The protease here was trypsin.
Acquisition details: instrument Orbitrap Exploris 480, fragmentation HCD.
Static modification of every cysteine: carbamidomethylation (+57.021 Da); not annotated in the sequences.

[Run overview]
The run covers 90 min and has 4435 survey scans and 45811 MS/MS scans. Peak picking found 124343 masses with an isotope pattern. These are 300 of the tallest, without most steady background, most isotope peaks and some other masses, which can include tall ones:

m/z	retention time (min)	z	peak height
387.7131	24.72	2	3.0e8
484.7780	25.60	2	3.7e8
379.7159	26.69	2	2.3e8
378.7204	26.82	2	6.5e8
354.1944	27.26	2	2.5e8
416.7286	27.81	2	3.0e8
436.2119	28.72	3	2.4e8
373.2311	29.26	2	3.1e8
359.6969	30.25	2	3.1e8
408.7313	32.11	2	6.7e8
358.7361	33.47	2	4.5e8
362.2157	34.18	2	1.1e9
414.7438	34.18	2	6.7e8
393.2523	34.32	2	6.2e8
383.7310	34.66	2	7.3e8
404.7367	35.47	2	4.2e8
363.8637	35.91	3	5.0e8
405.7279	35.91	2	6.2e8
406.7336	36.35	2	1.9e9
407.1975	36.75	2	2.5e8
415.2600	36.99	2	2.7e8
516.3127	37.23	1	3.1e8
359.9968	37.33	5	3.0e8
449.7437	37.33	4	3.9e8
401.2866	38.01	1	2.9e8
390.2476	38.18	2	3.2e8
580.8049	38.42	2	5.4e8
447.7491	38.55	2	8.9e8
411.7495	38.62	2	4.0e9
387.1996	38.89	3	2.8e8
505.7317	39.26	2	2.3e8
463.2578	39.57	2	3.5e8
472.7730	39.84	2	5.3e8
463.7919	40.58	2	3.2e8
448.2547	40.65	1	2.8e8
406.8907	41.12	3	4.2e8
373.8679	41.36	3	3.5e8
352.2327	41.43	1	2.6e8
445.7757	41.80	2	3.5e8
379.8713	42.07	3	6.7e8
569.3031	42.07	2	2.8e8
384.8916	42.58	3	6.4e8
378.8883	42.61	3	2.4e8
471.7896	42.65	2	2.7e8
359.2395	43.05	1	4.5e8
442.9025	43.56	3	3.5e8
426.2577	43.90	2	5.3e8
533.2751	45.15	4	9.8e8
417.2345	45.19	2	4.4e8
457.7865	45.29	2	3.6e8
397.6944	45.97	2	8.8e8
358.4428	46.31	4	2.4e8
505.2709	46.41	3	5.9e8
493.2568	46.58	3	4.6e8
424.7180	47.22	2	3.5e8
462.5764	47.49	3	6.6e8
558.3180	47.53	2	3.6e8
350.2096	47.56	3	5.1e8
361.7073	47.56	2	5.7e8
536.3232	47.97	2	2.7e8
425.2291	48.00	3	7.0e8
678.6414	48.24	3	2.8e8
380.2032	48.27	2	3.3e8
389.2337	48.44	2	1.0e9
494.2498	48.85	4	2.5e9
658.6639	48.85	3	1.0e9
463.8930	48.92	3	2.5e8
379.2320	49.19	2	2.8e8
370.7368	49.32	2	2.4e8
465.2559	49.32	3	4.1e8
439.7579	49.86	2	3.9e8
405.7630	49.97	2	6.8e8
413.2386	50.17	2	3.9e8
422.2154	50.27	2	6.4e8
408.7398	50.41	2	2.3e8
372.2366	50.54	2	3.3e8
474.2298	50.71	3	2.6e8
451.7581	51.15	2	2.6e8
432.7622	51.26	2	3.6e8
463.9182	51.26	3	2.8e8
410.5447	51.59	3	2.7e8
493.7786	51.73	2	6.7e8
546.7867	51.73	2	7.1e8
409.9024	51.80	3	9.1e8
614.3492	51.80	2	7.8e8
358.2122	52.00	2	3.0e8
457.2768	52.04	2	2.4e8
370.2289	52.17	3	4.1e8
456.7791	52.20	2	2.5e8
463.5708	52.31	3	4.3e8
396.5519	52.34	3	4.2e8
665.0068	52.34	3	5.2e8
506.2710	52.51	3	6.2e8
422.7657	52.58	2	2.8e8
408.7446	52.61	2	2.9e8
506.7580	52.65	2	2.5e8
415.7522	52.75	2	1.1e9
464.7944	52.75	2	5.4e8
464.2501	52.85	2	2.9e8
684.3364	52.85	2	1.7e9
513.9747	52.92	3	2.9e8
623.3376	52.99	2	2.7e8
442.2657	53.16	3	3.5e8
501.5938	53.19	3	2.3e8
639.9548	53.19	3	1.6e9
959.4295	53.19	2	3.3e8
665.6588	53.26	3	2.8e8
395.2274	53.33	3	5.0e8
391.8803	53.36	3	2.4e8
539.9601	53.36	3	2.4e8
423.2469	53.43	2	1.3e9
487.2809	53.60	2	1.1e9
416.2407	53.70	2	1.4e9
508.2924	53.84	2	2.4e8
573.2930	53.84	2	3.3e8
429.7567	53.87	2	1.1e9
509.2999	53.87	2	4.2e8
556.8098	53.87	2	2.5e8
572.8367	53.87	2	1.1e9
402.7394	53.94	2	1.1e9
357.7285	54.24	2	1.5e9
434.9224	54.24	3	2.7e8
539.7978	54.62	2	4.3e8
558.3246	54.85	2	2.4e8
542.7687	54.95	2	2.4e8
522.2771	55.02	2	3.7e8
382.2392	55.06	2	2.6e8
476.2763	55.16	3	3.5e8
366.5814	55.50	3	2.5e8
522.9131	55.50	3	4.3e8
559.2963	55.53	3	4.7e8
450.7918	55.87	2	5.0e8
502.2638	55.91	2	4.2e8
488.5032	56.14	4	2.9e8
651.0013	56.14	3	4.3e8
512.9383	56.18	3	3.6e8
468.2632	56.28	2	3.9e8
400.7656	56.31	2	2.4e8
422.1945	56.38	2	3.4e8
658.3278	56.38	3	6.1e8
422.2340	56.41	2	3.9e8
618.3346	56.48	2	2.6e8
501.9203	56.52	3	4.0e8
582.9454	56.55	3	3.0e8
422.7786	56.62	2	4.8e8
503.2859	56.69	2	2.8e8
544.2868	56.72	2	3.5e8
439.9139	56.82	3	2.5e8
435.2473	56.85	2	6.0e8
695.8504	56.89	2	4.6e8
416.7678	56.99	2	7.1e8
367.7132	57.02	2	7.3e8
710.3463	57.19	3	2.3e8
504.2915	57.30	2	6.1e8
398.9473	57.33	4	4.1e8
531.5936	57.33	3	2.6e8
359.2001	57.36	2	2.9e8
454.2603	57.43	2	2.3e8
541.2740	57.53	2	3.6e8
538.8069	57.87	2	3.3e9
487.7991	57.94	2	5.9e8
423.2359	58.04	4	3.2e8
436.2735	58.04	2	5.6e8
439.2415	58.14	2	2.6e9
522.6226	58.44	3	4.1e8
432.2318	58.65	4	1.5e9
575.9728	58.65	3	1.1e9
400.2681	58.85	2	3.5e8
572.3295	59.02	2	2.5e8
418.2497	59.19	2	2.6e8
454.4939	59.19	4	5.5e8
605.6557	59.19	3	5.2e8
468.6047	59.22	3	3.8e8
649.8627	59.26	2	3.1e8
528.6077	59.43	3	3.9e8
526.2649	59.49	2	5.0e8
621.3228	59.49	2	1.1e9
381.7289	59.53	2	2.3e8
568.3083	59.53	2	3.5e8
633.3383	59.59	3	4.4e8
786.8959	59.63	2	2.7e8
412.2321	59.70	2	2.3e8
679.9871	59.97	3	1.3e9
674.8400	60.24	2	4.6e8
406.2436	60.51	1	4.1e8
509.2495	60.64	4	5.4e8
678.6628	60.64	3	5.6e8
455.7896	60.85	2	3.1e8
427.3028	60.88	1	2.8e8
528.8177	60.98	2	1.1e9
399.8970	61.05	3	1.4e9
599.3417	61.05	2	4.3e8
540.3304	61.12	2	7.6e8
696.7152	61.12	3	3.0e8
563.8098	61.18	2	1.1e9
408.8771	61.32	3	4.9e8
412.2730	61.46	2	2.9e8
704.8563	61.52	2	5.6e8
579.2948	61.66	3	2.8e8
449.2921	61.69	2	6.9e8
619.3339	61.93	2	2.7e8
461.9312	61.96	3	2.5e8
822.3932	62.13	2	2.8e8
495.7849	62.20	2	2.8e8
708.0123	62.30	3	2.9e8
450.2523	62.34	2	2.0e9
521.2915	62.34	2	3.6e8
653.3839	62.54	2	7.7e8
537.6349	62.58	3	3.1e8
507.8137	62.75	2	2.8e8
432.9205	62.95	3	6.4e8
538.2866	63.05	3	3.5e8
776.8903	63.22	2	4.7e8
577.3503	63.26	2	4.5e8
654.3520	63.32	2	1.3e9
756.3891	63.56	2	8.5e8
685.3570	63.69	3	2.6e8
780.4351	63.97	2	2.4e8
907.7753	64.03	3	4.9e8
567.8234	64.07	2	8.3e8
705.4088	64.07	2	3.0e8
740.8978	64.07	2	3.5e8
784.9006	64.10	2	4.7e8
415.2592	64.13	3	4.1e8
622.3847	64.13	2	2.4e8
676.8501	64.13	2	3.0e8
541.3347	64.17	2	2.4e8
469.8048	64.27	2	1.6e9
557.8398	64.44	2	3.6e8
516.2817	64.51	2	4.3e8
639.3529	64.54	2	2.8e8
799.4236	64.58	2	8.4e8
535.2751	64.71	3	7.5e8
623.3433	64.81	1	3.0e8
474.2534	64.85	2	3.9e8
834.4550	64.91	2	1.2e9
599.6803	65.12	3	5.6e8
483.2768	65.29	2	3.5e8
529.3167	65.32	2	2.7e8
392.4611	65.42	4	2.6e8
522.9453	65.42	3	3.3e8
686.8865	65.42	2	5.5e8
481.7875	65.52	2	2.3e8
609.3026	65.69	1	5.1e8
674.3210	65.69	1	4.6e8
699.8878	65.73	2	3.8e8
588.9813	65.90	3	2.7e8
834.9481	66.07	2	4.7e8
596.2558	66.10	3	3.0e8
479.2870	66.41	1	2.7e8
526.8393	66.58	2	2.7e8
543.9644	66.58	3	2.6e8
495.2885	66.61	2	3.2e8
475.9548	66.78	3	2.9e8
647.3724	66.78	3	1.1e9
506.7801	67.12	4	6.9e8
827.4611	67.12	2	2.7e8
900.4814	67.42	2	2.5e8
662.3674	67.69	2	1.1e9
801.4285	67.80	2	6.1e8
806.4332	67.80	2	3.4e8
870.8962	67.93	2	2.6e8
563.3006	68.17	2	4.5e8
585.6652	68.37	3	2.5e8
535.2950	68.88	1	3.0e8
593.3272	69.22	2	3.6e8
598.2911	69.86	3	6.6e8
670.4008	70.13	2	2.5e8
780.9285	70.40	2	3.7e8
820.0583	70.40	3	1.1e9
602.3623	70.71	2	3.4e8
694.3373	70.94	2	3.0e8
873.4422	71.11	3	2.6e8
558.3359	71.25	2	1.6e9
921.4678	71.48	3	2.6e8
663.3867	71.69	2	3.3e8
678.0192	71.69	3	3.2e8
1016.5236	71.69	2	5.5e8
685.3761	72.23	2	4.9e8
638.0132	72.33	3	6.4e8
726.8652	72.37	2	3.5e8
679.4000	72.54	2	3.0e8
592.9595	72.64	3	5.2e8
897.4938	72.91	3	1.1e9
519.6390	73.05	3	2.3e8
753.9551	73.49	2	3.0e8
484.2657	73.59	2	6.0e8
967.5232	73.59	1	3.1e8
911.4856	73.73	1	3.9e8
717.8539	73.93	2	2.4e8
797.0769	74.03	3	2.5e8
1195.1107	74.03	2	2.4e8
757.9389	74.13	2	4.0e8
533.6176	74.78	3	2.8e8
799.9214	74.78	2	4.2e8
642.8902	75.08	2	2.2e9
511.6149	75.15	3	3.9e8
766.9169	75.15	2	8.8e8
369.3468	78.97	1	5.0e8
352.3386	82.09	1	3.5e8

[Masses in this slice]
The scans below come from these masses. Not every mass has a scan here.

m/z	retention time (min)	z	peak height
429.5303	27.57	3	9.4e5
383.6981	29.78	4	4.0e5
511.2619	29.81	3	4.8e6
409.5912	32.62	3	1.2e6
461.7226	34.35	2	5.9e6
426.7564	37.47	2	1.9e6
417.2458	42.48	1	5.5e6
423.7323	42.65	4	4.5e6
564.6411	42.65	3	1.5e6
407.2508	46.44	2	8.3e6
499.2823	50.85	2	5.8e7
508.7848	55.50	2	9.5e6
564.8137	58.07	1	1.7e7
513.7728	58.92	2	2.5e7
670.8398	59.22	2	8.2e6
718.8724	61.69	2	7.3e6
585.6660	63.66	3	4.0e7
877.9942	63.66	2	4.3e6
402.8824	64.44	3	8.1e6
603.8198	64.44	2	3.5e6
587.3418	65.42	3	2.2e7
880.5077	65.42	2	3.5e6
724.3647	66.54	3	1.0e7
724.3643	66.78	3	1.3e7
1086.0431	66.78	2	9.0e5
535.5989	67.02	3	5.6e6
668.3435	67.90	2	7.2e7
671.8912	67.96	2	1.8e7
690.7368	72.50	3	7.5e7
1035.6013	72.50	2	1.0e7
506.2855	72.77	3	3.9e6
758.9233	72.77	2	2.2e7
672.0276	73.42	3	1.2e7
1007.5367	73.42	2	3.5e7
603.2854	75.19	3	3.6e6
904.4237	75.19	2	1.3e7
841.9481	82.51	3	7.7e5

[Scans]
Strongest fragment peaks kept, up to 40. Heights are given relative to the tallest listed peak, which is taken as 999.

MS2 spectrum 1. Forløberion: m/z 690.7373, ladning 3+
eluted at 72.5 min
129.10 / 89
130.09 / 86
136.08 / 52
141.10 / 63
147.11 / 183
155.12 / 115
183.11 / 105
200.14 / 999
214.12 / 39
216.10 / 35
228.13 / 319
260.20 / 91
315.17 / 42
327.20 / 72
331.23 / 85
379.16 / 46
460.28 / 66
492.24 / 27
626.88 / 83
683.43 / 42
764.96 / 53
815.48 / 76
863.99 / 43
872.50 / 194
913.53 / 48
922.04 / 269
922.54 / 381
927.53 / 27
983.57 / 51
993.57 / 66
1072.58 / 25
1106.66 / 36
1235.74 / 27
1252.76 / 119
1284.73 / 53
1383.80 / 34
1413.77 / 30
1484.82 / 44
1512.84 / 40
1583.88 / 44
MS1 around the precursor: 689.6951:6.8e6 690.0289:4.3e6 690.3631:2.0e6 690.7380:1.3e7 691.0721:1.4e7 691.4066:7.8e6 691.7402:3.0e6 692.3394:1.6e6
Suggested sequence: NIVNTYIPIRDVLVEAIK
Confidence: 99%
Marked peaks:
200.14	a2
922.54	y16 2+ isotope
228.13	b2
922.04	y16 2+
872.50	y15 2+
147.11	y1
1252.76	y11
260.20	y2
129.10	y1-H2O
130.09	y1-NH3
331.23	y3
626.88	y11 2+
815.48	y14 2+
327.20	b3
460.28	y4
764.96	y13 2+
136.08	Imm-Y
913.53	y16-NH3 2+
379.16	internal NTY
863.99	y15-NH3 2+
683.43	y12 2+
315.17	internal VNT
214.12	internal VN
216.10	internal NT
1235.74	y11-NH3
492.24	internal NTYI

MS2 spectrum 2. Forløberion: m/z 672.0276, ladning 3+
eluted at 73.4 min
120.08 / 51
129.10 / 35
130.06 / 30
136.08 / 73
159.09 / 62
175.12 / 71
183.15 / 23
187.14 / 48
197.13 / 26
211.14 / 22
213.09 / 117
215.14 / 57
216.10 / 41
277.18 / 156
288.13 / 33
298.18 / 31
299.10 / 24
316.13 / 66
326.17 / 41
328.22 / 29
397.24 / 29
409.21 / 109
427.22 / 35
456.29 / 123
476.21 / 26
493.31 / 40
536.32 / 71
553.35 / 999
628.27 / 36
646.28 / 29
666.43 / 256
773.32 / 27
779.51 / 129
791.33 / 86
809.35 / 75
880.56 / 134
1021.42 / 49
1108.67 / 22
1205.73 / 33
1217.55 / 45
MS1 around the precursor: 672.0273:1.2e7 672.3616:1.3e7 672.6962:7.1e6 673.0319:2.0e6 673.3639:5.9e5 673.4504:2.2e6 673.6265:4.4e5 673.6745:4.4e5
Suggested sequence: WETGATYPDITLLPPIAR
Confidence: 99%
Marked peaks:
553.35	y5
666.43	y6
277.18	y5 2+
880.56	y8
779.51	y7
456.29	y4
213.09	internal PD
791.33	b7-H2O
809.35	b7
136.08	Imm-Y
175.12	y1
536.32	y5-NH3
316.13	b2
159.09	Imm-W
215.14	internal IT
1021.42	b9
187.14	internal IT-CO
1217.55	b11-H2O
326.17	internal PDI
628.27	b6-H2O
427.22	internal PDIT
1205.73	y11
288.13	a2
328.22	internal ITL
646.28	b6
197.13	internal IT-H2O
183.15	internal LP-CO
211.14	internal LP
1108.67	y10

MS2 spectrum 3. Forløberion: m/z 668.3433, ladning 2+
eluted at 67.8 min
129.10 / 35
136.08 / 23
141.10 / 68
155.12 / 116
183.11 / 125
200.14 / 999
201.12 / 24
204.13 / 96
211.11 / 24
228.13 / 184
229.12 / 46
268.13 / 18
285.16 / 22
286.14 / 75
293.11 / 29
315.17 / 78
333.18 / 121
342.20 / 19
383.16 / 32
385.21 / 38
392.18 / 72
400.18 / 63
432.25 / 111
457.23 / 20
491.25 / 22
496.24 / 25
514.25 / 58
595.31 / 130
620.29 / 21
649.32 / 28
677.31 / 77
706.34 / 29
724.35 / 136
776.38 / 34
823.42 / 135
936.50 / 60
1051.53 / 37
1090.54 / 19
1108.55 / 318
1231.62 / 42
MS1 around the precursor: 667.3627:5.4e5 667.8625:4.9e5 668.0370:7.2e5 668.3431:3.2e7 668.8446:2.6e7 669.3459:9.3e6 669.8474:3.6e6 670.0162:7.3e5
Suggested sequence: NIGDIVEYVEGK
Confidence: 99%
Marked peaks:
200.14	a2
1108.55	y10
228.13	b2
724.35	y6
823.42	y7
595.31	y5
333.18	y3
432.25	y4
204.13	y2
315.17	y3-H2O
286.14	internal IGD
392.18	internal VEY
400.18	b4
936.50	y8
229.12	internal DI
385.21	internal GDIV
1051.53	y9
129.10	y1-H2O
383.16	b4-NH3
706.34	y6-H2O
293.11	internal EY
496.24	b5-NH3
201.12	internal DI-CO
211.11	b2-NH3
136.08	Imm-Y
491.25	internal VEYV
285.16	b3
457.23	internal DIVE
342.20	internal IVE
1090.54	y10-H2O
268.13	b3-NH3

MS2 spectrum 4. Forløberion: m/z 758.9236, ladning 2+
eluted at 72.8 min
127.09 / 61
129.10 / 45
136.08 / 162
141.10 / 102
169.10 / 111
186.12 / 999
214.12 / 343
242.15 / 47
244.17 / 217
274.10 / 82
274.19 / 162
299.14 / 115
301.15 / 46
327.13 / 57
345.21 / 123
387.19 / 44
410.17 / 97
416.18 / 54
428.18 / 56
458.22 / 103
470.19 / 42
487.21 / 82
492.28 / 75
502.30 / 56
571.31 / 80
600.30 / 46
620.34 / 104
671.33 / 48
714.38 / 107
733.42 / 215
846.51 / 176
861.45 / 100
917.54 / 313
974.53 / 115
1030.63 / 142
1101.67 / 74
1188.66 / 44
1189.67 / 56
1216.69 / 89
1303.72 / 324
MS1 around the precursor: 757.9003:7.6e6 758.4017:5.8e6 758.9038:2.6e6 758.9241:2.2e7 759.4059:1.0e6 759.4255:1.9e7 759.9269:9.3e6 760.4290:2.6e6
Suggested sequence: NVSDALAILQFTPK
Confidence: 99%
Marked peaks:
186.12	a2
214.12	b2
1303.72	y12
917.54	y8
244.17	y2
733.42	y6
846.51	y7
1030.63	y9
345.21	y3
620.34	y5
1216.69	y11
487.21	b5
274.10	internal SDA
492.28	y4
1101.67	y10
502.30	internal ILQF
416.18	b4
671.33	b7
242.15	internal LQ
301.15	b3
600.30	b6
129.10	y1-H2O
387.19	internal SDAL
470.19	b5-NH3

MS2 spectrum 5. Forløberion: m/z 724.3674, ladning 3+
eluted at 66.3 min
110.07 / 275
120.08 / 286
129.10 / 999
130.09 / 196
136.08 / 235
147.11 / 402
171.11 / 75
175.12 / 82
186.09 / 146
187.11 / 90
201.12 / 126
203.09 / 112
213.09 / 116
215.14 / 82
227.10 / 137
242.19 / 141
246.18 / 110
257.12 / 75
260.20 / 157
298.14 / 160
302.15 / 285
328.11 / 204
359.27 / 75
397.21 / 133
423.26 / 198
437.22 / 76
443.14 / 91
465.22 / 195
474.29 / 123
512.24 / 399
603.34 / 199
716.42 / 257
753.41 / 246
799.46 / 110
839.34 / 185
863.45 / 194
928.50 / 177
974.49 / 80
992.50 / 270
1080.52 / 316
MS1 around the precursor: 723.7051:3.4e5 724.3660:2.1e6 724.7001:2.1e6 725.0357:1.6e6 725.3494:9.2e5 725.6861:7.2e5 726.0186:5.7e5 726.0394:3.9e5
Suggested sequence: IKPEAVDPDDVEM(+15.99)LEDLVK
Confidence: 99%
Marked peaks:
129.10	y1-H2O
147.11	y1
512.24	internal PEAVD
1080.52	b10
992.50	y8
716.42	y6
753.41	b7
328.11	internal DPD
603.34	y5
130.09	y1-NH3
863.45	y7
928.50	y8-CH4SO
298.14	internal PEA
242.19	b2
397.21	internal PEAV
474.29	y4
246.18	y2
799.46	y7-CH4SO
443.14	internal DPDD
974.49	y8-H2O
359.27	y3

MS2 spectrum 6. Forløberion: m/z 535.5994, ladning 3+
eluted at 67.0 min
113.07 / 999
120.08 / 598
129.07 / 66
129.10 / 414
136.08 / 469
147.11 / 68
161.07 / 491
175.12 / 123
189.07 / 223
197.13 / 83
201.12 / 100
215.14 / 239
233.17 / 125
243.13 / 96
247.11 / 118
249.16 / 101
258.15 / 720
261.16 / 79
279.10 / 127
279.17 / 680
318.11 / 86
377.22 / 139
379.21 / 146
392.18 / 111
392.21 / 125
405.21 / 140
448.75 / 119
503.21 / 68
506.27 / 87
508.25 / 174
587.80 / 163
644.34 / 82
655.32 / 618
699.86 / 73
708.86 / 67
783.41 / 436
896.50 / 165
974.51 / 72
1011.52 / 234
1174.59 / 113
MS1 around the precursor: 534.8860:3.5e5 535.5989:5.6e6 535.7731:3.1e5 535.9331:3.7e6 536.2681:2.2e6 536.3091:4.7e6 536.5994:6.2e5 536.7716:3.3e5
Suggested sequence: GMELYDIKFEFGR
Confidence: 99%
Marked peaks:
655.32	y5
120.08	Imm-F
161.07	a2
136.08	Imm-Y
783.41	y6
215.14	internal EL-CO
1011.52	y8
189.07	b2
508.25	y4
896.50	y7
587.80	y9 2+
379.21	y3
405.21	internal KFE
279.10	internal YD
392.21	y6 2+
175.12	y1
448.75	y7 2+
1174.59	y9
392.18	internal LYD
243.13	internal EL
506.27	y8 2+
318.11	b3
644.34	y10 2+
699.86	y11-H2O 2+
708.86	y11 2+

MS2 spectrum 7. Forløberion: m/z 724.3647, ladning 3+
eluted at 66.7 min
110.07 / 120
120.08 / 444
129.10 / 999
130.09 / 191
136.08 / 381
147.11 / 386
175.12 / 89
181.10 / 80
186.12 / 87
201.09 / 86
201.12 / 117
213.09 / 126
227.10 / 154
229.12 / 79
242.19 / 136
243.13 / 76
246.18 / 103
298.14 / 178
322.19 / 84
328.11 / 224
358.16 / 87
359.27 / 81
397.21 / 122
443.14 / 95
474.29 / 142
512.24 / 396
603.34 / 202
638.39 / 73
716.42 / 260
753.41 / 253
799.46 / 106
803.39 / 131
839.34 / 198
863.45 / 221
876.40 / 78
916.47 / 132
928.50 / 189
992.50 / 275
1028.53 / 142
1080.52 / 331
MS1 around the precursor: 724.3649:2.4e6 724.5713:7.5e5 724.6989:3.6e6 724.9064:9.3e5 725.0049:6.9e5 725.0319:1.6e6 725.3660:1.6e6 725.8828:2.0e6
Same precursor as scan 5 and at about the same time. The peaks in common include scan 5's y1, y2, y3, y4, y5, y6, y7 and y8.
Suggested sequence: IKPEAVDPDDVEM(+15.99)LEDLVK
Confidence: 99%
Marked peaks:
129.10	y1-H2O
512.24	internal PEAVD
147.11	y1
1080.52	b10
992.50	y8
716.42	y6
753.41	b7
328.11	internal DPD
863.45	y7
603.34	y5
130.09	y1-NH3
928.50	y8-CH4SO
298.14	internal PEA
474.29	y4
242.19	b2
397.21	internal PEAV
799.46	y7-CH4SO
246.18	y2
443.14	internal DPDD
358.16	internal LED
359.27	y3
638.39	b6

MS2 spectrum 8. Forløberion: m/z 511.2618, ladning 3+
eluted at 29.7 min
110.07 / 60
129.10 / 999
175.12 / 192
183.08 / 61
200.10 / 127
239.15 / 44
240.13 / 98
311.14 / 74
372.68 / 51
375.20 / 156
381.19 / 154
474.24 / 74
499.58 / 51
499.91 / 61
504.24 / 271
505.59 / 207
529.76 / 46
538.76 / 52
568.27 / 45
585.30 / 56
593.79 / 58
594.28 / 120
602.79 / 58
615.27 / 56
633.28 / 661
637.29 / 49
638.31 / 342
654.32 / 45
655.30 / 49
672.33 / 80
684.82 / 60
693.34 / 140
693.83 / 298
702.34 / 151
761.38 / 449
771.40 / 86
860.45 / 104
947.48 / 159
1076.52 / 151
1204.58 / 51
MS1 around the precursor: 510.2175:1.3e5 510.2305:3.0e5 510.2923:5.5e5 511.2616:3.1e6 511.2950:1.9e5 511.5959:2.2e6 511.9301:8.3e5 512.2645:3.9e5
Suggested sequence: KQAQESVKEEAER
Confidence: 99%
Marked peaks:
633.28	y5
761.38	y6
638.31	y11 2+
693.83	y12-NH3 2+
504.24	y4
505.59	precursor-NH3 3+
175.12	y1
947.48	y8
375.20	y3
381.19	y6 2+
1076.52	y9
702.34	y12 2+
693.34	y12-H2O 2+
200.10	internal QA
594.28	y10-NH3 2+
860.45	y7
240.13	b2-NH3
771.40	b7
672.33	b6
474.24	y8 2+
593.79	y10-H2O 2+
602.79	y10 2+
585.30	b5
615.27	y5-H2O
538.76	y9 2+
372.68	y6-NH3 2+
1204.58	y10
655.30	b6-NH3
529.76	y9-H2O 2+
568.27	b5-NH3
654.32	b6-H2O
239.15	b2-H2O

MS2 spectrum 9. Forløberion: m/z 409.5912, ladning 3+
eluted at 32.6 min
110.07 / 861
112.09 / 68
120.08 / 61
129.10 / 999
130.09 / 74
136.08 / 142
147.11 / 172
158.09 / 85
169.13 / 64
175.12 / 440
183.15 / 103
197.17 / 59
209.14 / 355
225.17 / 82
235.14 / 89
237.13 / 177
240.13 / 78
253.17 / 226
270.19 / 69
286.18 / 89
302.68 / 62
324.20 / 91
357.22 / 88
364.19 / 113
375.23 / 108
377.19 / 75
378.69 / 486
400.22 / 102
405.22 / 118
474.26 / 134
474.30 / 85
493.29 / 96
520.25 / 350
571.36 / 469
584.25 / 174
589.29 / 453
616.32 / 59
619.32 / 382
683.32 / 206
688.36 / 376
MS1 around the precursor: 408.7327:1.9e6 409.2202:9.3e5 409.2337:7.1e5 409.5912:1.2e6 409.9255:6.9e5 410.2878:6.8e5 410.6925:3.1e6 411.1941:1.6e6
Suggested sequence: KITGQKPVVTR
Confidence: 99%
Marked peaks:
571.36	y5
175.12	y1
375.23	y3
493.29	y9 2+
286.18	y5 2+
158.09	y1-NH3
474.30	y4
112.09	Imm-R-NH3

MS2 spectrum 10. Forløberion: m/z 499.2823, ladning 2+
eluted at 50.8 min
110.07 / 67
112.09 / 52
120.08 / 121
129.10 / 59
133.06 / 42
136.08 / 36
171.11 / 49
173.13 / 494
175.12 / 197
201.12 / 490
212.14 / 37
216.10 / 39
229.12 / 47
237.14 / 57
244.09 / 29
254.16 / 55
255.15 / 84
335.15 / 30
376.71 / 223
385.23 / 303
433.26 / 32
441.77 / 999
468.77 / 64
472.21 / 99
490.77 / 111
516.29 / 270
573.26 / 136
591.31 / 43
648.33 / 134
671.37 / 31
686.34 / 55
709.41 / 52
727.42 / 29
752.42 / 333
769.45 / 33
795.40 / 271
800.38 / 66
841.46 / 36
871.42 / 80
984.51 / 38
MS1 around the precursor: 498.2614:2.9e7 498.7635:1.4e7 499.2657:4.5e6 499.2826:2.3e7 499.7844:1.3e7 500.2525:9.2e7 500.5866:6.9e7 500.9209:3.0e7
Suggested sequence: DIPRPFPR
Confidence: 75%
Marked peaks:
441.77	y7 2+
201.12	a2
752.42	y6-NH3
385.23	y6 2+
516.29	y4
376.71	y6-NH3 2+
175.12	y1
120.08	Imm-F
490.77	precursor-NH3 2+
255.15	y2-NH3
254.16	y2-H2O
112.09	Imm-R-NH3
229.12	b2
769.45	y6
433.26	y7-NH3 2+
Further peaks fit a co-eluting peptide: TPSQTLANLTHCR/3 at m/z 500.25, with y2 335.15, y3 472.21, y4 573.26, y5 686.34, y6 800.38, y7 871.42, y8 984.51

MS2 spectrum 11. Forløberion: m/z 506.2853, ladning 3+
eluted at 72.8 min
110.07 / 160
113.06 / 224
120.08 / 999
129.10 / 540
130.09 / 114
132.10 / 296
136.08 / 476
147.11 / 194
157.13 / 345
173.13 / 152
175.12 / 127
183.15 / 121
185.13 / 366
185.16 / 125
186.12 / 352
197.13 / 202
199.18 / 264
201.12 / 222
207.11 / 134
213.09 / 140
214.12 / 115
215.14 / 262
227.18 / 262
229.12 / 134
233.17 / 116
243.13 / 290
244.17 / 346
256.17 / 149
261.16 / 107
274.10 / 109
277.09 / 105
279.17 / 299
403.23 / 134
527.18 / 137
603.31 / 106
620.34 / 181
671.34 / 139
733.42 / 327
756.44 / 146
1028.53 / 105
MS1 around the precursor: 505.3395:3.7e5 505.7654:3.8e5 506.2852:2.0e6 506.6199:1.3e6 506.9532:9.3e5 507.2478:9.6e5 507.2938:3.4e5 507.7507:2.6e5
Same neutral mass as scan 4, at another charge and at about the same time. The peaks in common include that scan's b2, b7, y2, y5 and y6.
Suggested sequence: NVSDALAILQFTPK
Confidence: 90%
Marked peaks:
120.08	Imm-F
129.10	y1-H2O
186.12	a2
244.17	y2
733.42	y6
147.11	y1
620.34	y5
256.17	internal ALA
671.34	b7
214.12	b2
130.09	y1-NH3
274.10	internal SDA
603.31	y5-NH3

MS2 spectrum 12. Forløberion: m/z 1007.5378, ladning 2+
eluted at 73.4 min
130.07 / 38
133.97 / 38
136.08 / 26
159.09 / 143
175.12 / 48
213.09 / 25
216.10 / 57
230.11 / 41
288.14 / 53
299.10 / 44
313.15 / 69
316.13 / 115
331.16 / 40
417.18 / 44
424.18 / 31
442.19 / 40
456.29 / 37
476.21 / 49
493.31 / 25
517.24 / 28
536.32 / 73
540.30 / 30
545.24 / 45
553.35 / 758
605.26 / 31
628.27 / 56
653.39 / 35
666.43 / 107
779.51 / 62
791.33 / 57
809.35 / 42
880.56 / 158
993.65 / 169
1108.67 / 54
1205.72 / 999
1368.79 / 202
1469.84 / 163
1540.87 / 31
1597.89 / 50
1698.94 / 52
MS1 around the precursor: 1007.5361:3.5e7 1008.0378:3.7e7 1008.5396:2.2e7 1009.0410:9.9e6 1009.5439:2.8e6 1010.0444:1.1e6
The same neutral mass as scan 2, in a different charge state and at about the same time. Recurring here: that scan's y1, y4, y5, y6, y7, y8, y10 and y11.
Suggested sequence: WETGATYPDITLLPPIAR
Confidence: 99%
Marked peaks:
1205.72	y11
553.35	y5
1368.79	y12
993.65	y9
1469.84	y13
880.56	y8
159.09	Imm-W
316.13	b2
666.43	y6
536.32	y5-NH3
779.51	y7
791.33	b7-H2O
628.27	b6-H2O
1108.67	y10
288.14	a2
1698.94	y16
1597.89	y15
175.12	y1
545.24	b5
417.18	b3
809.35	b7
230.11	internal TGA
331.16	internal TGAT
456.29	y4
653.39	internal PDITLL
1540.87	y14
540.30	internal PDITL
517.24	a5
136.08	Imm-Y
213.09	internal PD

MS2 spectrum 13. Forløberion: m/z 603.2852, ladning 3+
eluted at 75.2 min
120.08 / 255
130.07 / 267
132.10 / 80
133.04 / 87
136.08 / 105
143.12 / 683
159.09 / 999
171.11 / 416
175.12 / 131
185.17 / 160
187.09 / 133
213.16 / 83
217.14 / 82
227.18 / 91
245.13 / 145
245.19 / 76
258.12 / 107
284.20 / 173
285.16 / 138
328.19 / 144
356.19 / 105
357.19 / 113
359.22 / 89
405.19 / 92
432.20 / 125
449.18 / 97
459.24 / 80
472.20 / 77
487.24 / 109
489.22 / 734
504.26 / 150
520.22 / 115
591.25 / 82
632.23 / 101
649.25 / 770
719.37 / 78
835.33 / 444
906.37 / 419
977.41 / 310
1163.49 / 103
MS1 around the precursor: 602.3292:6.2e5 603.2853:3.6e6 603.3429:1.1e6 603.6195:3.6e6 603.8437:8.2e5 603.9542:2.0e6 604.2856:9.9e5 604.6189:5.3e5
Suggested sequence: AVLVDFWAAWCGPCR
Confidence: 99%
Marked peaks:
159.09	Imm-W
649.25	y5
489.22	y4
143.12	a2
835.33	y6
906.37	y7
171.11	b2
977.41	y8
120.08	Imm-F
284.20	b3
185.17	internal VL-CO
328.19	internal LVD
175.12	y1
432.20	y3
520.22	internal DFWA
258.12	internal WA
1163.49	y9
632.23	y5-NH3
449.18	internal DFW
405.19	internal FWA
133.04	Imm-C(cam)
213.16	internal VL
472.20	y4-NH3

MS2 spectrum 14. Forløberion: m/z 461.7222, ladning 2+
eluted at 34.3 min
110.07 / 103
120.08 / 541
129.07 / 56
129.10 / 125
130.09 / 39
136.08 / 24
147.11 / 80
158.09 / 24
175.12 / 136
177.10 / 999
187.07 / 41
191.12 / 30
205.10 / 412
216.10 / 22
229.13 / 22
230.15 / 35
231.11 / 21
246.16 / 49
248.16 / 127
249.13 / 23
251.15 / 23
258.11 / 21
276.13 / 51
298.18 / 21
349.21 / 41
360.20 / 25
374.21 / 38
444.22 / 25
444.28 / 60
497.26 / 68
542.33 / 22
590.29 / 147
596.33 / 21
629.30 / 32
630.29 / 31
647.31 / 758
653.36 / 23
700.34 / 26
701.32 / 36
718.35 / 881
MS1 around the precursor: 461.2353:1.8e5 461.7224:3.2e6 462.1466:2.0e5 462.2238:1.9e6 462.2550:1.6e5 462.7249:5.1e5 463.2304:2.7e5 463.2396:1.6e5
Suggested sequence: GFAGESQAR
Confidence: 99%
Marked peaks:
177.10	a2
718.35	y7
647.31	y6
120.08	Imm-F
205.10	b2
590.29	y5
175.12	y1
129.07	internal AG
276.13	b3
246.16	y2
187.07	internal GE
374.21	y3
701.32	y7-NH3
629.30	y6-H2O
630.29	y6-NH3
700.34	y7-H2O
444.22	y4-NH3
158.09	y1-NH3
216.10	internal SQ
229.13	y2-NH3
258.11	internal AGE

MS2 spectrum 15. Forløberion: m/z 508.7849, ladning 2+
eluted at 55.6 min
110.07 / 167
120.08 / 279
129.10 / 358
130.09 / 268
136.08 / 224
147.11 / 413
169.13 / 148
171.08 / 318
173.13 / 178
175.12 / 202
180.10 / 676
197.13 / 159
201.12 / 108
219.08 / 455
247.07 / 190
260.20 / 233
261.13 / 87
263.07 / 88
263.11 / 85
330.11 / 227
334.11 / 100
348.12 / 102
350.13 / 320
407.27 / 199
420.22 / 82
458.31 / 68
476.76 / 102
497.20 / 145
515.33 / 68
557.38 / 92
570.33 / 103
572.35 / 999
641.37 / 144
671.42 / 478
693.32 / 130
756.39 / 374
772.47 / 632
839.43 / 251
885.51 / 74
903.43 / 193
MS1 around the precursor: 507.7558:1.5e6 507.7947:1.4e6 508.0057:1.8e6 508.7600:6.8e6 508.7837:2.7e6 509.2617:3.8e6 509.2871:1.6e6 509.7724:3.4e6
Suggested sequence: TGDAIAIDIK
Confidence: 55%
Marked peaks:
147.11	y1
129.10	y1-H2O
130.09	y1-NH3
260.20	y2

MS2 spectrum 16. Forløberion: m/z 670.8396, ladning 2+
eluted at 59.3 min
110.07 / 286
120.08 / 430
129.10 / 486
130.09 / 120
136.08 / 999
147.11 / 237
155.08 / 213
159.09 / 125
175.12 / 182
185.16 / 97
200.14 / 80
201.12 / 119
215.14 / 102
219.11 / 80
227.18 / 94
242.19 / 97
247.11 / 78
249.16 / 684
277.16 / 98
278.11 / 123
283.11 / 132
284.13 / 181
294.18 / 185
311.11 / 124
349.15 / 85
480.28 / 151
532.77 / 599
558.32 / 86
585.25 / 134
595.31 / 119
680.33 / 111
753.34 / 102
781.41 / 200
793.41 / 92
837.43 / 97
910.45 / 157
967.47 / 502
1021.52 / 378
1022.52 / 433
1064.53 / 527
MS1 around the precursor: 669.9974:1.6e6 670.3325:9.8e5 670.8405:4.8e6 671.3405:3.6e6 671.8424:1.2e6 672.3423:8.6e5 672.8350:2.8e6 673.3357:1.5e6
Suggested sequence: YIPGESVDSVFK
Confidence: 99%
Marked peaks:
136.08	Imm-Y
249.16	a2
532.77	y10 2+
1064.53	y10
967.47	y9
129.10	y1-H2O
120.08	Imm-F
147.11	y1
155.08	internal PG
781.41	y7
294.18	y2
284.13	internal PGE
910.45	y8
480.28	y4
585.25	internal PGESVD
130.09	y1-NH3
595.31	y5
277.16	b2

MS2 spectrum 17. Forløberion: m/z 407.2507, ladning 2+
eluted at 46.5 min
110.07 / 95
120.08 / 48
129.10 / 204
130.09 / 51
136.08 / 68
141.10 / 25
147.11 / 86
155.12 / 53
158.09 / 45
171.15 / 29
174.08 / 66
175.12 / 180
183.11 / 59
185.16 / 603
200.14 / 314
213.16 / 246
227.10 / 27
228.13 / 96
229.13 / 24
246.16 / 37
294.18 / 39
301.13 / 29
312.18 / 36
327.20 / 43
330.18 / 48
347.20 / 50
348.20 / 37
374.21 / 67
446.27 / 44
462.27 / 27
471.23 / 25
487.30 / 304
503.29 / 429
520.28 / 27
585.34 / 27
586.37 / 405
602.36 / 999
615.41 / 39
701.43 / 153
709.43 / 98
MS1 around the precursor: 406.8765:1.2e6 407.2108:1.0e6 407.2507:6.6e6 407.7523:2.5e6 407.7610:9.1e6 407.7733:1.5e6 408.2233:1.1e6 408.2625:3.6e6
Suggested sequence: NLVIQAR
Confidence: 85%
Marked peaks:
586.37	y5
200.14	a2
487.30	y4
175.12	y1
228.13	b2
374.21	y3
158.09	y1-NH3
327.20	b3
246.16	y2
229.13	y2-NH3

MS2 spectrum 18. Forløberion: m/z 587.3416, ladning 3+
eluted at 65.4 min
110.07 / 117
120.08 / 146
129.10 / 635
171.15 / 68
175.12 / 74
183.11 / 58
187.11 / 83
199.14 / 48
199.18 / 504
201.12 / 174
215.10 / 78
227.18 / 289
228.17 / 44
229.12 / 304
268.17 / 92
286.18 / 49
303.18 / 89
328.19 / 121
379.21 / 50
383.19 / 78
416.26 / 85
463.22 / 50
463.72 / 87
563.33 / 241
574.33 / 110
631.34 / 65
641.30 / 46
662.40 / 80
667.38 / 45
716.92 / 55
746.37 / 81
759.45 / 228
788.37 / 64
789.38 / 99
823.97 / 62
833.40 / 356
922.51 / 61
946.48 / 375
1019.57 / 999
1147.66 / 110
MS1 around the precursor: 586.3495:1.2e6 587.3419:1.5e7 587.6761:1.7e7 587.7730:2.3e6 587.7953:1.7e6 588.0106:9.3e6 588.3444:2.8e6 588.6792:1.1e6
Suggested sequence: IDVVSVKPYPVFLGAR
Confidence: 99%
Marked peaks:
1019.57	y9
229.12	b2
563.33	y5
759.45	y7
201.12	a2
120.08	Imm-F
328.19	b3
574.33	y10 2+
1147.66	y10
268.17	internal VVS-H2O
303.18	y3
416.26	y4
187.11	internal VS
662.40	y6
215.10	internal DV
175.12	y1
171.15	internal VV-CO
823.97	y15 2+
922.51	y8
716.92	y13 2+
286.18	internal VVS
199.14	internal VV
667.38	y12 2+
228.17	internal VK

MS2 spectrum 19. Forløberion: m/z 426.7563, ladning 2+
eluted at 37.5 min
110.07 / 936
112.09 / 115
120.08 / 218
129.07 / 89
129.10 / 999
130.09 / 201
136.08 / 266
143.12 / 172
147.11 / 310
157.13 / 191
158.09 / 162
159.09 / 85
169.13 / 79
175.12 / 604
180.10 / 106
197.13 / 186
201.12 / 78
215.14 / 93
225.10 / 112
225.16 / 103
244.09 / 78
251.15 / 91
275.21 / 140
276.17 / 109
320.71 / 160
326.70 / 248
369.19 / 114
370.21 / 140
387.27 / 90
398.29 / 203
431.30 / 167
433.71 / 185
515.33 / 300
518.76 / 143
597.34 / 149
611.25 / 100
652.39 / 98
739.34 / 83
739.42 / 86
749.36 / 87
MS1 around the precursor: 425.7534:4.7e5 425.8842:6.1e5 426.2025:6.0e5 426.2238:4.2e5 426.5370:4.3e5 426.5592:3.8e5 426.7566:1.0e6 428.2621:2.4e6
Suggested sequence: LSHQLVR
Confidence: 98%
Marked peaks:
110.07	Imm-H
175.12	y1
515.33	y4
326.70	y5 2+
158.09	y1-NH3
370.21	y6 2+
112.09	Imm-R-NH3
652.39	y5
387.27	y3
739.42	y6
201.12	b2

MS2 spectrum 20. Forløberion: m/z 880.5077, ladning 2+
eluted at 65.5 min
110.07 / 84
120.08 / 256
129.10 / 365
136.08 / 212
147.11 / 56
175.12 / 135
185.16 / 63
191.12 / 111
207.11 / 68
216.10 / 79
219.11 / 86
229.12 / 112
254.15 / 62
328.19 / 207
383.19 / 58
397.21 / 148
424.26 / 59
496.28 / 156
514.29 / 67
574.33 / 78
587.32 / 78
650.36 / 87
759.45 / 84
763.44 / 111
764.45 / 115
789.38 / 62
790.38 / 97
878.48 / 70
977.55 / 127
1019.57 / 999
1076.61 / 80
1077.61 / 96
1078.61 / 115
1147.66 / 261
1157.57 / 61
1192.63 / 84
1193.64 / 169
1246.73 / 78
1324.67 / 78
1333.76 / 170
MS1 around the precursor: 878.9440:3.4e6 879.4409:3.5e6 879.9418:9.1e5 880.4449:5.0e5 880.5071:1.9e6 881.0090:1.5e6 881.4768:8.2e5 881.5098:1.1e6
The same neutral mass as scan 18, at another charge and at about the same time. Recurring here: scan 18's b2, b3, y1, y7, y9, y10 and y10 2+.
Suggested sequence: IDVVSVKPYPVFLGAR
Confidence: 99%
Marked peaks:
1019.57	y9
1147.66	y10
120.08	Imm-F
136.08	Imm-Y
328.19	b3
1333.76	y12
496.28	b5-H2O
175.12	y1
229.12	b2
759.45	y7
1246.73	y11
574.33	y10 2+
514.29	b5

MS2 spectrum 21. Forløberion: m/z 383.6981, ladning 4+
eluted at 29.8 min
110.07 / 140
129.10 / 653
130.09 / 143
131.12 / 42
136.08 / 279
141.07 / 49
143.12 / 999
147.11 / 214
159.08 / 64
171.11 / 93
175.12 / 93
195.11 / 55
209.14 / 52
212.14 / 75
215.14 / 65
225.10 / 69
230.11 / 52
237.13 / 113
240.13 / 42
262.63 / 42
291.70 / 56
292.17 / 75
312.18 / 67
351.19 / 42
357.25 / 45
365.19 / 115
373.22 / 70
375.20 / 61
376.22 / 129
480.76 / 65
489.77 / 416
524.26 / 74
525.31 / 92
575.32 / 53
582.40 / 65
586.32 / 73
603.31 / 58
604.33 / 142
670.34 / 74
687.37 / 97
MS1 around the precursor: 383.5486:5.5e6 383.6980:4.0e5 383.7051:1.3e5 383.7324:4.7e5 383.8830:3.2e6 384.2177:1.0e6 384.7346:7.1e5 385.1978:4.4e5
Suggested sequence: unidentified

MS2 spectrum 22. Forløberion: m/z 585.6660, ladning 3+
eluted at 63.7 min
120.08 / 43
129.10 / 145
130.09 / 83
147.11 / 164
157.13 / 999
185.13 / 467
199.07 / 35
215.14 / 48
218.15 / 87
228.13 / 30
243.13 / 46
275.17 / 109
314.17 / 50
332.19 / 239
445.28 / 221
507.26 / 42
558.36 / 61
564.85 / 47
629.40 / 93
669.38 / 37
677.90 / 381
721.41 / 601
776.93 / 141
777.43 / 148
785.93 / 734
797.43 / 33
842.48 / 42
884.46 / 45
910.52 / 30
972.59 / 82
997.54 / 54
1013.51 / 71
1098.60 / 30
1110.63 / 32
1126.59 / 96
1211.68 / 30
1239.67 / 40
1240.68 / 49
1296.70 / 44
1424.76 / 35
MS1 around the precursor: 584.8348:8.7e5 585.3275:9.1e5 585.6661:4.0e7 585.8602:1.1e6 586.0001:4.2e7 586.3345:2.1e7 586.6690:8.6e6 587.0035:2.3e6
Suggested sequence: ALESPERPFVAILGGAK
Confidence: 99%
Marked peaks:
157.13	a2
785.93	y15 2+
721.41	y14 2+
185.13	b2
677.90	y13 2+
332.19	y4
445.28	y5
147.11	y1
777.43	y15-NH3 2+
129.10	y1-H2O
776.93	y15-H2O 2+
275.17	y3
1126.59	b10
629.40	y7
218.15	y2
130.09	y1-NH3
972.59	y10
558.36	y6
314.17	b3
215.14	internal LE-CO
564.85	y11 2+
243.13	internal LE
120.08	Imm-F
842.48	y16 2+
669.38	y13-NH3 2+
1098.60	a10
228.13	internal LGG

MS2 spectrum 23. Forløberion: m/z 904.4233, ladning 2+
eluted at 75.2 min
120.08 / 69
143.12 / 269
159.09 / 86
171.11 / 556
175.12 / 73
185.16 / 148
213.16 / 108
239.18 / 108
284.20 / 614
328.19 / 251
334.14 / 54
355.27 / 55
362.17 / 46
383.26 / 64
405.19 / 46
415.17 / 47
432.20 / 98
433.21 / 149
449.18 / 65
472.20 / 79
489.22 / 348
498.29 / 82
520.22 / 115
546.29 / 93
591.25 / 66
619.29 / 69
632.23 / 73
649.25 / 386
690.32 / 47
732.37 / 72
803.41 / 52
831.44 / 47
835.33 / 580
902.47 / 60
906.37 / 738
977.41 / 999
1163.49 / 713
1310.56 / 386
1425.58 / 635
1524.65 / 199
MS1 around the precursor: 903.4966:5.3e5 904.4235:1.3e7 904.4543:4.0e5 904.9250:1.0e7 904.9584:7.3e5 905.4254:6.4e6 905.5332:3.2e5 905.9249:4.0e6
The same neutral mass as scan 13, in a different charge state and at about the same time. The peaks in common include scan 13's y1, y3, y4, y5, y6, y7, y8 and y9.
Suggested sequence: AVLVDFWAAWCGPCR
Confidence: 99%
Marked peaks:
977.41	y8
906.37	y7
1163.49	y9
1425.58	y11
284.20	b3
835.33	y6
171.11	b2
649.25	y5
1310.56	y10
489.22	y4
143.12	a2
328.19	internal LVD
1524.65	y12
185.16	internal VL-CO
520.22	internal DFWA
213.16	internal VL
432.20	y3
159.09	Imm-W
498.29	b5
472.20	y4-NH3
175.12	y1
632.23	y5-NH3
120.08	Imm-F
449.18	internal DFW
383.26	b4
902.47	b8
355.27	a4
831.44	b7
415.17	y3-NH3
362.17	internal VDF
405.19	internal FWA

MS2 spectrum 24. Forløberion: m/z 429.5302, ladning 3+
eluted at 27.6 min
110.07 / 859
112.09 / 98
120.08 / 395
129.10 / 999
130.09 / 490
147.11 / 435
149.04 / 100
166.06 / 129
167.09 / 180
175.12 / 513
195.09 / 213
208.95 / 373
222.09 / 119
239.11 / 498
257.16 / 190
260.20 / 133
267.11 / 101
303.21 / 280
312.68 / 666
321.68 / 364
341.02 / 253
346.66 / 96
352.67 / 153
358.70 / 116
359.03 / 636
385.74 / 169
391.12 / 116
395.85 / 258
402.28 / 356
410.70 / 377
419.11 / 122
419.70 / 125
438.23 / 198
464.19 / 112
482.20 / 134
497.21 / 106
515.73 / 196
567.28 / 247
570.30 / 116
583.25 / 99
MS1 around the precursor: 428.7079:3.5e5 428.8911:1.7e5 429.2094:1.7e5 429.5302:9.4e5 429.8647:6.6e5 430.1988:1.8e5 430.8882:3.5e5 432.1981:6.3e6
Suggested sequence: THEGGTHESGFK
Confidence: 99%
Marked peaks:
129.10	y1-H2O
110.07	Imm-H
239.11	b2
130.09	y1-NH3
147.11	y1
120.08	Imm-F
395.85	y11 3+
567.28	y5
438.23	y4
515.73	y10-H2O 2+
352.67	y6 2+
482.20	b5
464.19	b5-H2O
497.21	b10 2+
583.25	b6

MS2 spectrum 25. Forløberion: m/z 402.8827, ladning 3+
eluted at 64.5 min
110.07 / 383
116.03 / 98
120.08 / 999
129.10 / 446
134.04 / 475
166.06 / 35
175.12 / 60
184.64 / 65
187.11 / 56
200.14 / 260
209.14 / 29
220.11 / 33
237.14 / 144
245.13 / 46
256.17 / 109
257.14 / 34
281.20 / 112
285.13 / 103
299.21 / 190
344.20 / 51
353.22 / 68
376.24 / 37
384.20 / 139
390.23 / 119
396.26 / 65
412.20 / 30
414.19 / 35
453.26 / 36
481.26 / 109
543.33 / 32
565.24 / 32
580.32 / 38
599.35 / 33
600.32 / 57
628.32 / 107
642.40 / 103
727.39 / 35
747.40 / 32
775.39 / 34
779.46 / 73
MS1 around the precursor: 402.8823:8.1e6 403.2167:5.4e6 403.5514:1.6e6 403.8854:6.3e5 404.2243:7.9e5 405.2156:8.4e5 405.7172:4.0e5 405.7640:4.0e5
Suggested sequence: AKVPFVHFFD
Confidence: 99%
Marked peaks:
120.08	Imm-F
134.04	y1
110.07	Imm-H
200.14	b2
299.21	b3
237.14	internal VH
384.20	internal FVH
390.23	b7 2+
281.20	b3-H2O
481.26	internal PFVH
628.32	internal PFVHF
642.40	b6
285.13	internal HF
116.03	y1-H2O
779.46	b7
396.26	b4
344.20	internal VPF
245.13	internal PF
257.14	internal HF-CO
775.39	internal PFVHFF
565.24	y4
543.33	b5
209.14	internal VH-CO

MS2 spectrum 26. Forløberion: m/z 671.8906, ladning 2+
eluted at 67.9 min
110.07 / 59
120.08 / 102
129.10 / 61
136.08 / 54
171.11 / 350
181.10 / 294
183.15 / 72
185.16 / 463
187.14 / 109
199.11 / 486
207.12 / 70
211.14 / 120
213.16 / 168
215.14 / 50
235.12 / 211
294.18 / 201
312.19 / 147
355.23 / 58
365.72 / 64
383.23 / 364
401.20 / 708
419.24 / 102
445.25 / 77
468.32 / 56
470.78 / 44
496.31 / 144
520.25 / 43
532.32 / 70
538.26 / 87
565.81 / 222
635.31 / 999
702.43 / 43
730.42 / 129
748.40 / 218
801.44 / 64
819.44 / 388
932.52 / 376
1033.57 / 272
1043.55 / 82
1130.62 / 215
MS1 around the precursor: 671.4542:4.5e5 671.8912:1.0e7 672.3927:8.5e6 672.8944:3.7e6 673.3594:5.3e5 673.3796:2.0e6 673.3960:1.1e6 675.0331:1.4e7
Suggested sequence: IVPTIAIPHPLGD
Confidence: 99%
Marked peaks:
635.31	y6
401.20	y4
199.11	internal PT
185.16	a2
819.44	y8
932.52	y9
383.23	internal PTIA
171.11	internal LG
181.10	internal PT-H2O
1033.57	y10
565.81	y11 2+
748.40	y7
1130.62	y11
235.12	internal PH
294.18	internal PTI-H2O
213.16	b2
312.19	internal PTI
496.31	internal PTIAI
211.14	internal IP
187.14	internal TI-CO
419.24	internal AIPH
538.26	y5
445.25	internal IPHP
183.15	internal IP-CO
207.12	internal PH-CO
110.07	Imm-H
215.14	internal TI
520.25	y5-H2O

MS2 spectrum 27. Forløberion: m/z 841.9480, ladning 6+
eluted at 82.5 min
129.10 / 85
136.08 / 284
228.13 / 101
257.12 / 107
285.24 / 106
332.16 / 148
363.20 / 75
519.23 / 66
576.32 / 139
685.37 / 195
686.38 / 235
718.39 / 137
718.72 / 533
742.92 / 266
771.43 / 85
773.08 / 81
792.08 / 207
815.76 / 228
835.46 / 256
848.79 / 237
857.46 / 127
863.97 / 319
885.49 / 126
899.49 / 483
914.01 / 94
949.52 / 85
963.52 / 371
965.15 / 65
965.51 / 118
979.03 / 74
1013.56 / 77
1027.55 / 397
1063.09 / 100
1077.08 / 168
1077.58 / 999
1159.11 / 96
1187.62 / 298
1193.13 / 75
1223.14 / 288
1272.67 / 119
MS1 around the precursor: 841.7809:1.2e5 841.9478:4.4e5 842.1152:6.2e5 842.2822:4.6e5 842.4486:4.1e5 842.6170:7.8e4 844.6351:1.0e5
Suggested sequence: unassigned

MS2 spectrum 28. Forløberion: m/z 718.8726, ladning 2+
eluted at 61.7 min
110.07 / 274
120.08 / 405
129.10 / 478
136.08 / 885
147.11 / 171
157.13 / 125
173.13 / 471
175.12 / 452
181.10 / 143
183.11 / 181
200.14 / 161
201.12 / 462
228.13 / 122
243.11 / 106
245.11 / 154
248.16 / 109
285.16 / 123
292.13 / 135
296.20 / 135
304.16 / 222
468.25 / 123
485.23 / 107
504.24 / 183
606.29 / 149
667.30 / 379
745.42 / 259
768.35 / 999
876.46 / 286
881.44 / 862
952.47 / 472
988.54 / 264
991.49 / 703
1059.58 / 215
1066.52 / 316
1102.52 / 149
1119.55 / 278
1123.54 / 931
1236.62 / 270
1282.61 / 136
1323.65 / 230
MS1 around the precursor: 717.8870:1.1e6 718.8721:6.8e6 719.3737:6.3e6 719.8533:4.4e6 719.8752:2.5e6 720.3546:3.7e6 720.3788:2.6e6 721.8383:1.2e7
Suggested sequence: ISLGNALTYAEER
Confidence: 99%
Marked peaks:
768.35	y6
1123.54	y10
136.08	Imm-Y
881.44	y7
952.47	y8
173.13	a2
201.12	b2
175.12	y1
667.30	y5
1066.52	y9
1236.62	y11
1323.65	y12
304.16	y2
504.24	y4
183.11	b2-H2O
296.20	b3-H2O
285.16	internal LGN
468.25	b5-NH3
243.11	internal GNA
Further peaks fit a co-eluting peptide: GVYQDMTNEILR/2 at m/z 719.85, with y6 745.42, y7 876.46, y8 991.49, y9 1119.55, y10 1282.61

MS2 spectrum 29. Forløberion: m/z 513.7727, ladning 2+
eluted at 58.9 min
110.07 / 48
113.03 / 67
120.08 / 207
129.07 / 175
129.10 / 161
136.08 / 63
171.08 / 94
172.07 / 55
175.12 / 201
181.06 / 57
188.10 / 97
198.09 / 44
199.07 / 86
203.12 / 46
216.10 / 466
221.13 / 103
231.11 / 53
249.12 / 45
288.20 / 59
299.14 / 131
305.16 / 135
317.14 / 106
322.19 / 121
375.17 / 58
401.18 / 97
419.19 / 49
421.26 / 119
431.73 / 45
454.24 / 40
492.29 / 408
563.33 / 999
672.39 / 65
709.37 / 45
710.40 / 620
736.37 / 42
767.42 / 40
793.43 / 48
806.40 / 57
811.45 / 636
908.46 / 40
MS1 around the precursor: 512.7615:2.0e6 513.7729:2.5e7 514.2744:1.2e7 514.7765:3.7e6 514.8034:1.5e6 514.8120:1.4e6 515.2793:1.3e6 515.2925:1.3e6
Suggested sequence: TNTFAAVFR
Confidence: 99%
Marked peaks:
563.33	y5
811.45	y7
710.40	y6
216.10	b2
492.29	y4
120.08	Imm-F
175.12	y1
305.16	y2-NH3
299.14	b3-H2O
322.19	y2
421.26	y3
317.14	b3
221.13	internal TF-CO
188.10	a2
199.07	b2-NH3
231.11	internal TF-H2O
793.43	y7-H2O
249.12	internal TF
198.09	b2-H2O
454.24	y8-H2O 2+
908.46	y8-NH3

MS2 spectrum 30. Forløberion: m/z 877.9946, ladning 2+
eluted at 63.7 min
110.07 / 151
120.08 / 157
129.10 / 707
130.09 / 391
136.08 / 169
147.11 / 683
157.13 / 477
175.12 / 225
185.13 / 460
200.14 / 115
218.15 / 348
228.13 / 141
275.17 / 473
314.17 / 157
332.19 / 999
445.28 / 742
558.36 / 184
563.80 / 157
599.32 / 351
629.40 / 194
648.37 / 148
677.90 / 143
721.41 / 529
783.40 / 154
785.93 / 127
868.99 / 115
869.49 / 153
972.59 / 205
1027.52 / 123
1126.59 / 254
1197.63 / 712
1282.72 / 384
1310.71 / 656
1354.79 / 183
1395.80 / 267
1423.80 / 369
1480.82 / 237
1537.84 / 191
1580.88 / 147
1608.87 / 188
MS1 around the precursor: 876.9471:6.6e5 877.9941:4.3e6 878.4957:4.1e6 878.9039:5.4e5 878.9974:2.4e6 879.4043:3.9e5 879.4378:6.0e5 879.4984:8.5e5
The same neutral mass as scan 22, at another charge and at about the same time. Shared peaks include scan 22's y4, y5, y6, y7, y10, y13 2+, y14 2+ and y15 2+.
Suggested sequence: ALESPERPFVAILGGAK
Confidence: 99%
Marked peaks:
332.19	y4
445.28	y5
1197.63	b11
129.10	y1-H2O
147.11	y1
1310.71	b12
721.41	y14 2+
157.13	a2
275.17	y3
185.13	b2
130.09	y1-NH3
1282.72	a12
1423.80	b13
599.32	b11 2+
218.15	y2
1395.80	a13
1126.59	b10
1480.82	b14
972.59	y10
629.40	y7
1537.84	b15
1608.87	b16
558.36	y6
1354.79	y13
563.80	b10 2+
314.17	b3
120.08	Imm-F
783.40	b7
869.49	precursor-NH3 2+
1580.88	a16
677.90	y13 2+
228.13	internal LGG
785.93	y15 2+
1027.52	b9
868.99	precursor-H2O 2+
200.14	y2-H2O

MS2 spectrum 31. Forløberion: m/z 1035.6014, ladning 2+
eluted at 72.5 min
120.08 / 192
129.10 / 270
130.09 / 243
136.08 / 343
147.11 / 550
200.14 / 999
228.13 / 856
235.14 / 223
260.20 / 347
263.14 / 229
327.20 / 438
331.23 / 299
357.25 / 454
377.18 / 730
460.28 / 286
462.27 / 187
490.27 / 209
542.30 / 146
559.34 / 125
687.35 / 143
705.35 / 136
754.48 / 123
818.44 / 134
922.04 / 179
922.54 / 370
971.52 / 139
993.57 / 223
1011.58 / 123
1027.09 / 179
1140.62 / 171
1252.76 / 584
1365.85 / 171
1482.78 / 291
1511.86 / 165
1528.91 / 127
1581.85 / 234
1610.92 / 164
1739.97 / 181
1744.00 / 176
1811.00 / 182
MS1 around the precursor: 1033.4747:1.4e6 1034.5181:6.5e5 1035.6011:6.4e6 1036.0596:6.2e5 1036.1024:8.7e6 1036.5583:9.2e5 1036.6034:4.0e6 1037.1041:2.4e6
Same neutral mass as scan 1, in a different charge state and at about the same time. The peaks in common include that scan's b2, b3, y1, y2, y3, y4, y11 and y16 2+.
Suggested sequence: NIVNTYIPIRDVLVEAIK
Confidence: 99%
Marked peaks:
200.14	a2
228.13	b2
1252.76	y11
147.11	y1
327.20	b3
922.54	y16 2+ isotope
260.20	y2
136.08	Imm-Y
331.23	y3
460.28	y4
129.10	y1-H2O
130.09	y1-NH3
1811.00	b16
1739.97	b15
1027.09	precursor-NH3 2+
922.04	y16 2+
1744.00	y15
1365.85	y12
1511.86	b13
1610.92	b14
542.30	b5
687.35	b6-H2O
705.35	b6
818.44	b7
1528.91	y13
559.34	y5

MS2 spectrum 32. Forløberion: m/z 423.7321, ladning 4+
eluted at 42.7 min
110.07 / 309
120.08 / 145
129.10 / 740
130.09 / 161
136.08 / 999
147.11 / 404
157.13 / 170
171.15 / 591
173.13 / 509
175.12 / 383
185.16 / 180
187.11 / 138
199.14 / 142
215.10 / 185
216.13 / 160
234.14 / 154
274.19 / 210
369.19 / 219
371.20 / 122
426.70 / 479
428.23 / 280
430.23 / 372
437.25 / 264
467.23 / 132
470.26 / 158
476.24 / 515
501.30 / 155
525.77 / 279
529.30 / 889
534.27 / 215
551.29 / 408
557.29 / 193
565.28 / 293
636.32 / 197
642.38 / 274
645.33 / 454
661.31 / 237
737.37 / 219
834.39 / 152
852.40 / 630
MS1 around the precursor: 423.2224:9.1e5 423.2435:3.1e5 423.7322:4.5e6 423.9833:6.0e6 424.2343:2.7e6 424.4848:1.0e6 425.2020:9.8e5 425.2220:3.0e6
Suggested sequence: SKVDVIVVDTAHGHSK
Confidence: 99%
Marked peaks:
529.30	b5
129.10	y1-H2O
852.40	y8
171.15	internal VV-CO
476.24	y9 2+
426.70	y8 2+
147.11	y1
430.23	b4
110.07	Imm-H
565.28	y5
428.23	y4
525.77	y10 2+
642.38	b6
369.19	y7 2+
737.37	y7
636.32	y6
215.10	internal VD
130.09	y1-NH3
216.13	b2
501.30	a5
234.14	y2
834.39	y8-H2O
199.14	internal VV
187.11	internal VD-CO
467.23	y9-H2O 2+
371.20	y3

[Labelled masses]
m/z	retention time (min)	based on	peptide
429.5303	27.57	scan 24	THEGGTHESGFK
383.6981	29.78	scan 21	not assigned
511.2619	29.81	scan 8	KQAQESVKEEAER
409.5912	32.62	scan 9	KITGQKPVVTR
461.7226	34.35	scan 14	GFAGESQAR
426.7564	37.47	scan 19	LSHQLVR
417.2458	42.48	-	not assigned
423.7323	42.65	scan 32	SKVDVIVVDTAHGHSK
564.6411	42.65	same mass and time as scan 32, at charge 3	SKVDVIVVDTAHGHSK
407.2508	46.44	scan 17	NLVIQAR
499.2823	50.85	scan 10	DIPRPFPR (uncertain)
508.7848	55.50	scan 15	TGDAIAIDIK (uncertain)
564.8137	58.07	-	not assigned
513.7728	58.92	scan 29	TNTFAAVFR
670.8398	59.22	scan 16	YIPGESVDSVFK
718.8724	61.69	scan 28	ISLGNALTYAEER
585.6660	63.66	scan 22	ALESPERPFVAILGGAK
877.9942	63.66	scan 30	ALESPERPFVAILGGAK
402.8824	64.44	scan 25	AKVPFVHFFD
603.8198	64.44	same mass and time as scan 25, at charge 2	AKVPFVHFFD
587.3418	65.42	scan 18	IDVVSVKPYPVFLGAR
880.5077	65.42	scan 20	IDVVSVKPYPVFLGAR
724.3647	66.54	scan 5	IKPEAVDPDDVEM(+15.99)LEDLVK
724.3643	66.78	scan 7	IKPEAVDPDDVEM(+15.99)LEDLVK
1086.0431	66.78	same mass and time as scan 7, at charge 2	IKPEAVDPDDVEM(+15.99)LEDLVK
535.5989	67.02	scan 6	GMELYDIKFEFGR
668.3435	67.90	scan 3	NIGDIVEYVEGK
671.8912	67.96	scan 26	IVPTIAIPHPLGD
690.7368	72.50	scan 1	NIVNTYIPIRDVLVEAIK
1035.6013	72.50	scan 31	NIVNTYIPIRDVLVEAIK
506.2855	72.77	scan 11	NVSDALAILQFTPK
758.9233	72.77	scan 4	NVSDALAILQFTPK
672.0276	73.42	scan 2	WETGATYPDITLLPPIAR
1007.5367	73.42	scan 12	WETGATYPDITLLPPIAR
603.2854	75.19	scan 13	AVLVDFWAAWCGPCR
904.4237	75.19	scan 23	AVLVDFWAAWCGPCR
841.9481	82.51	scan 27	not assigned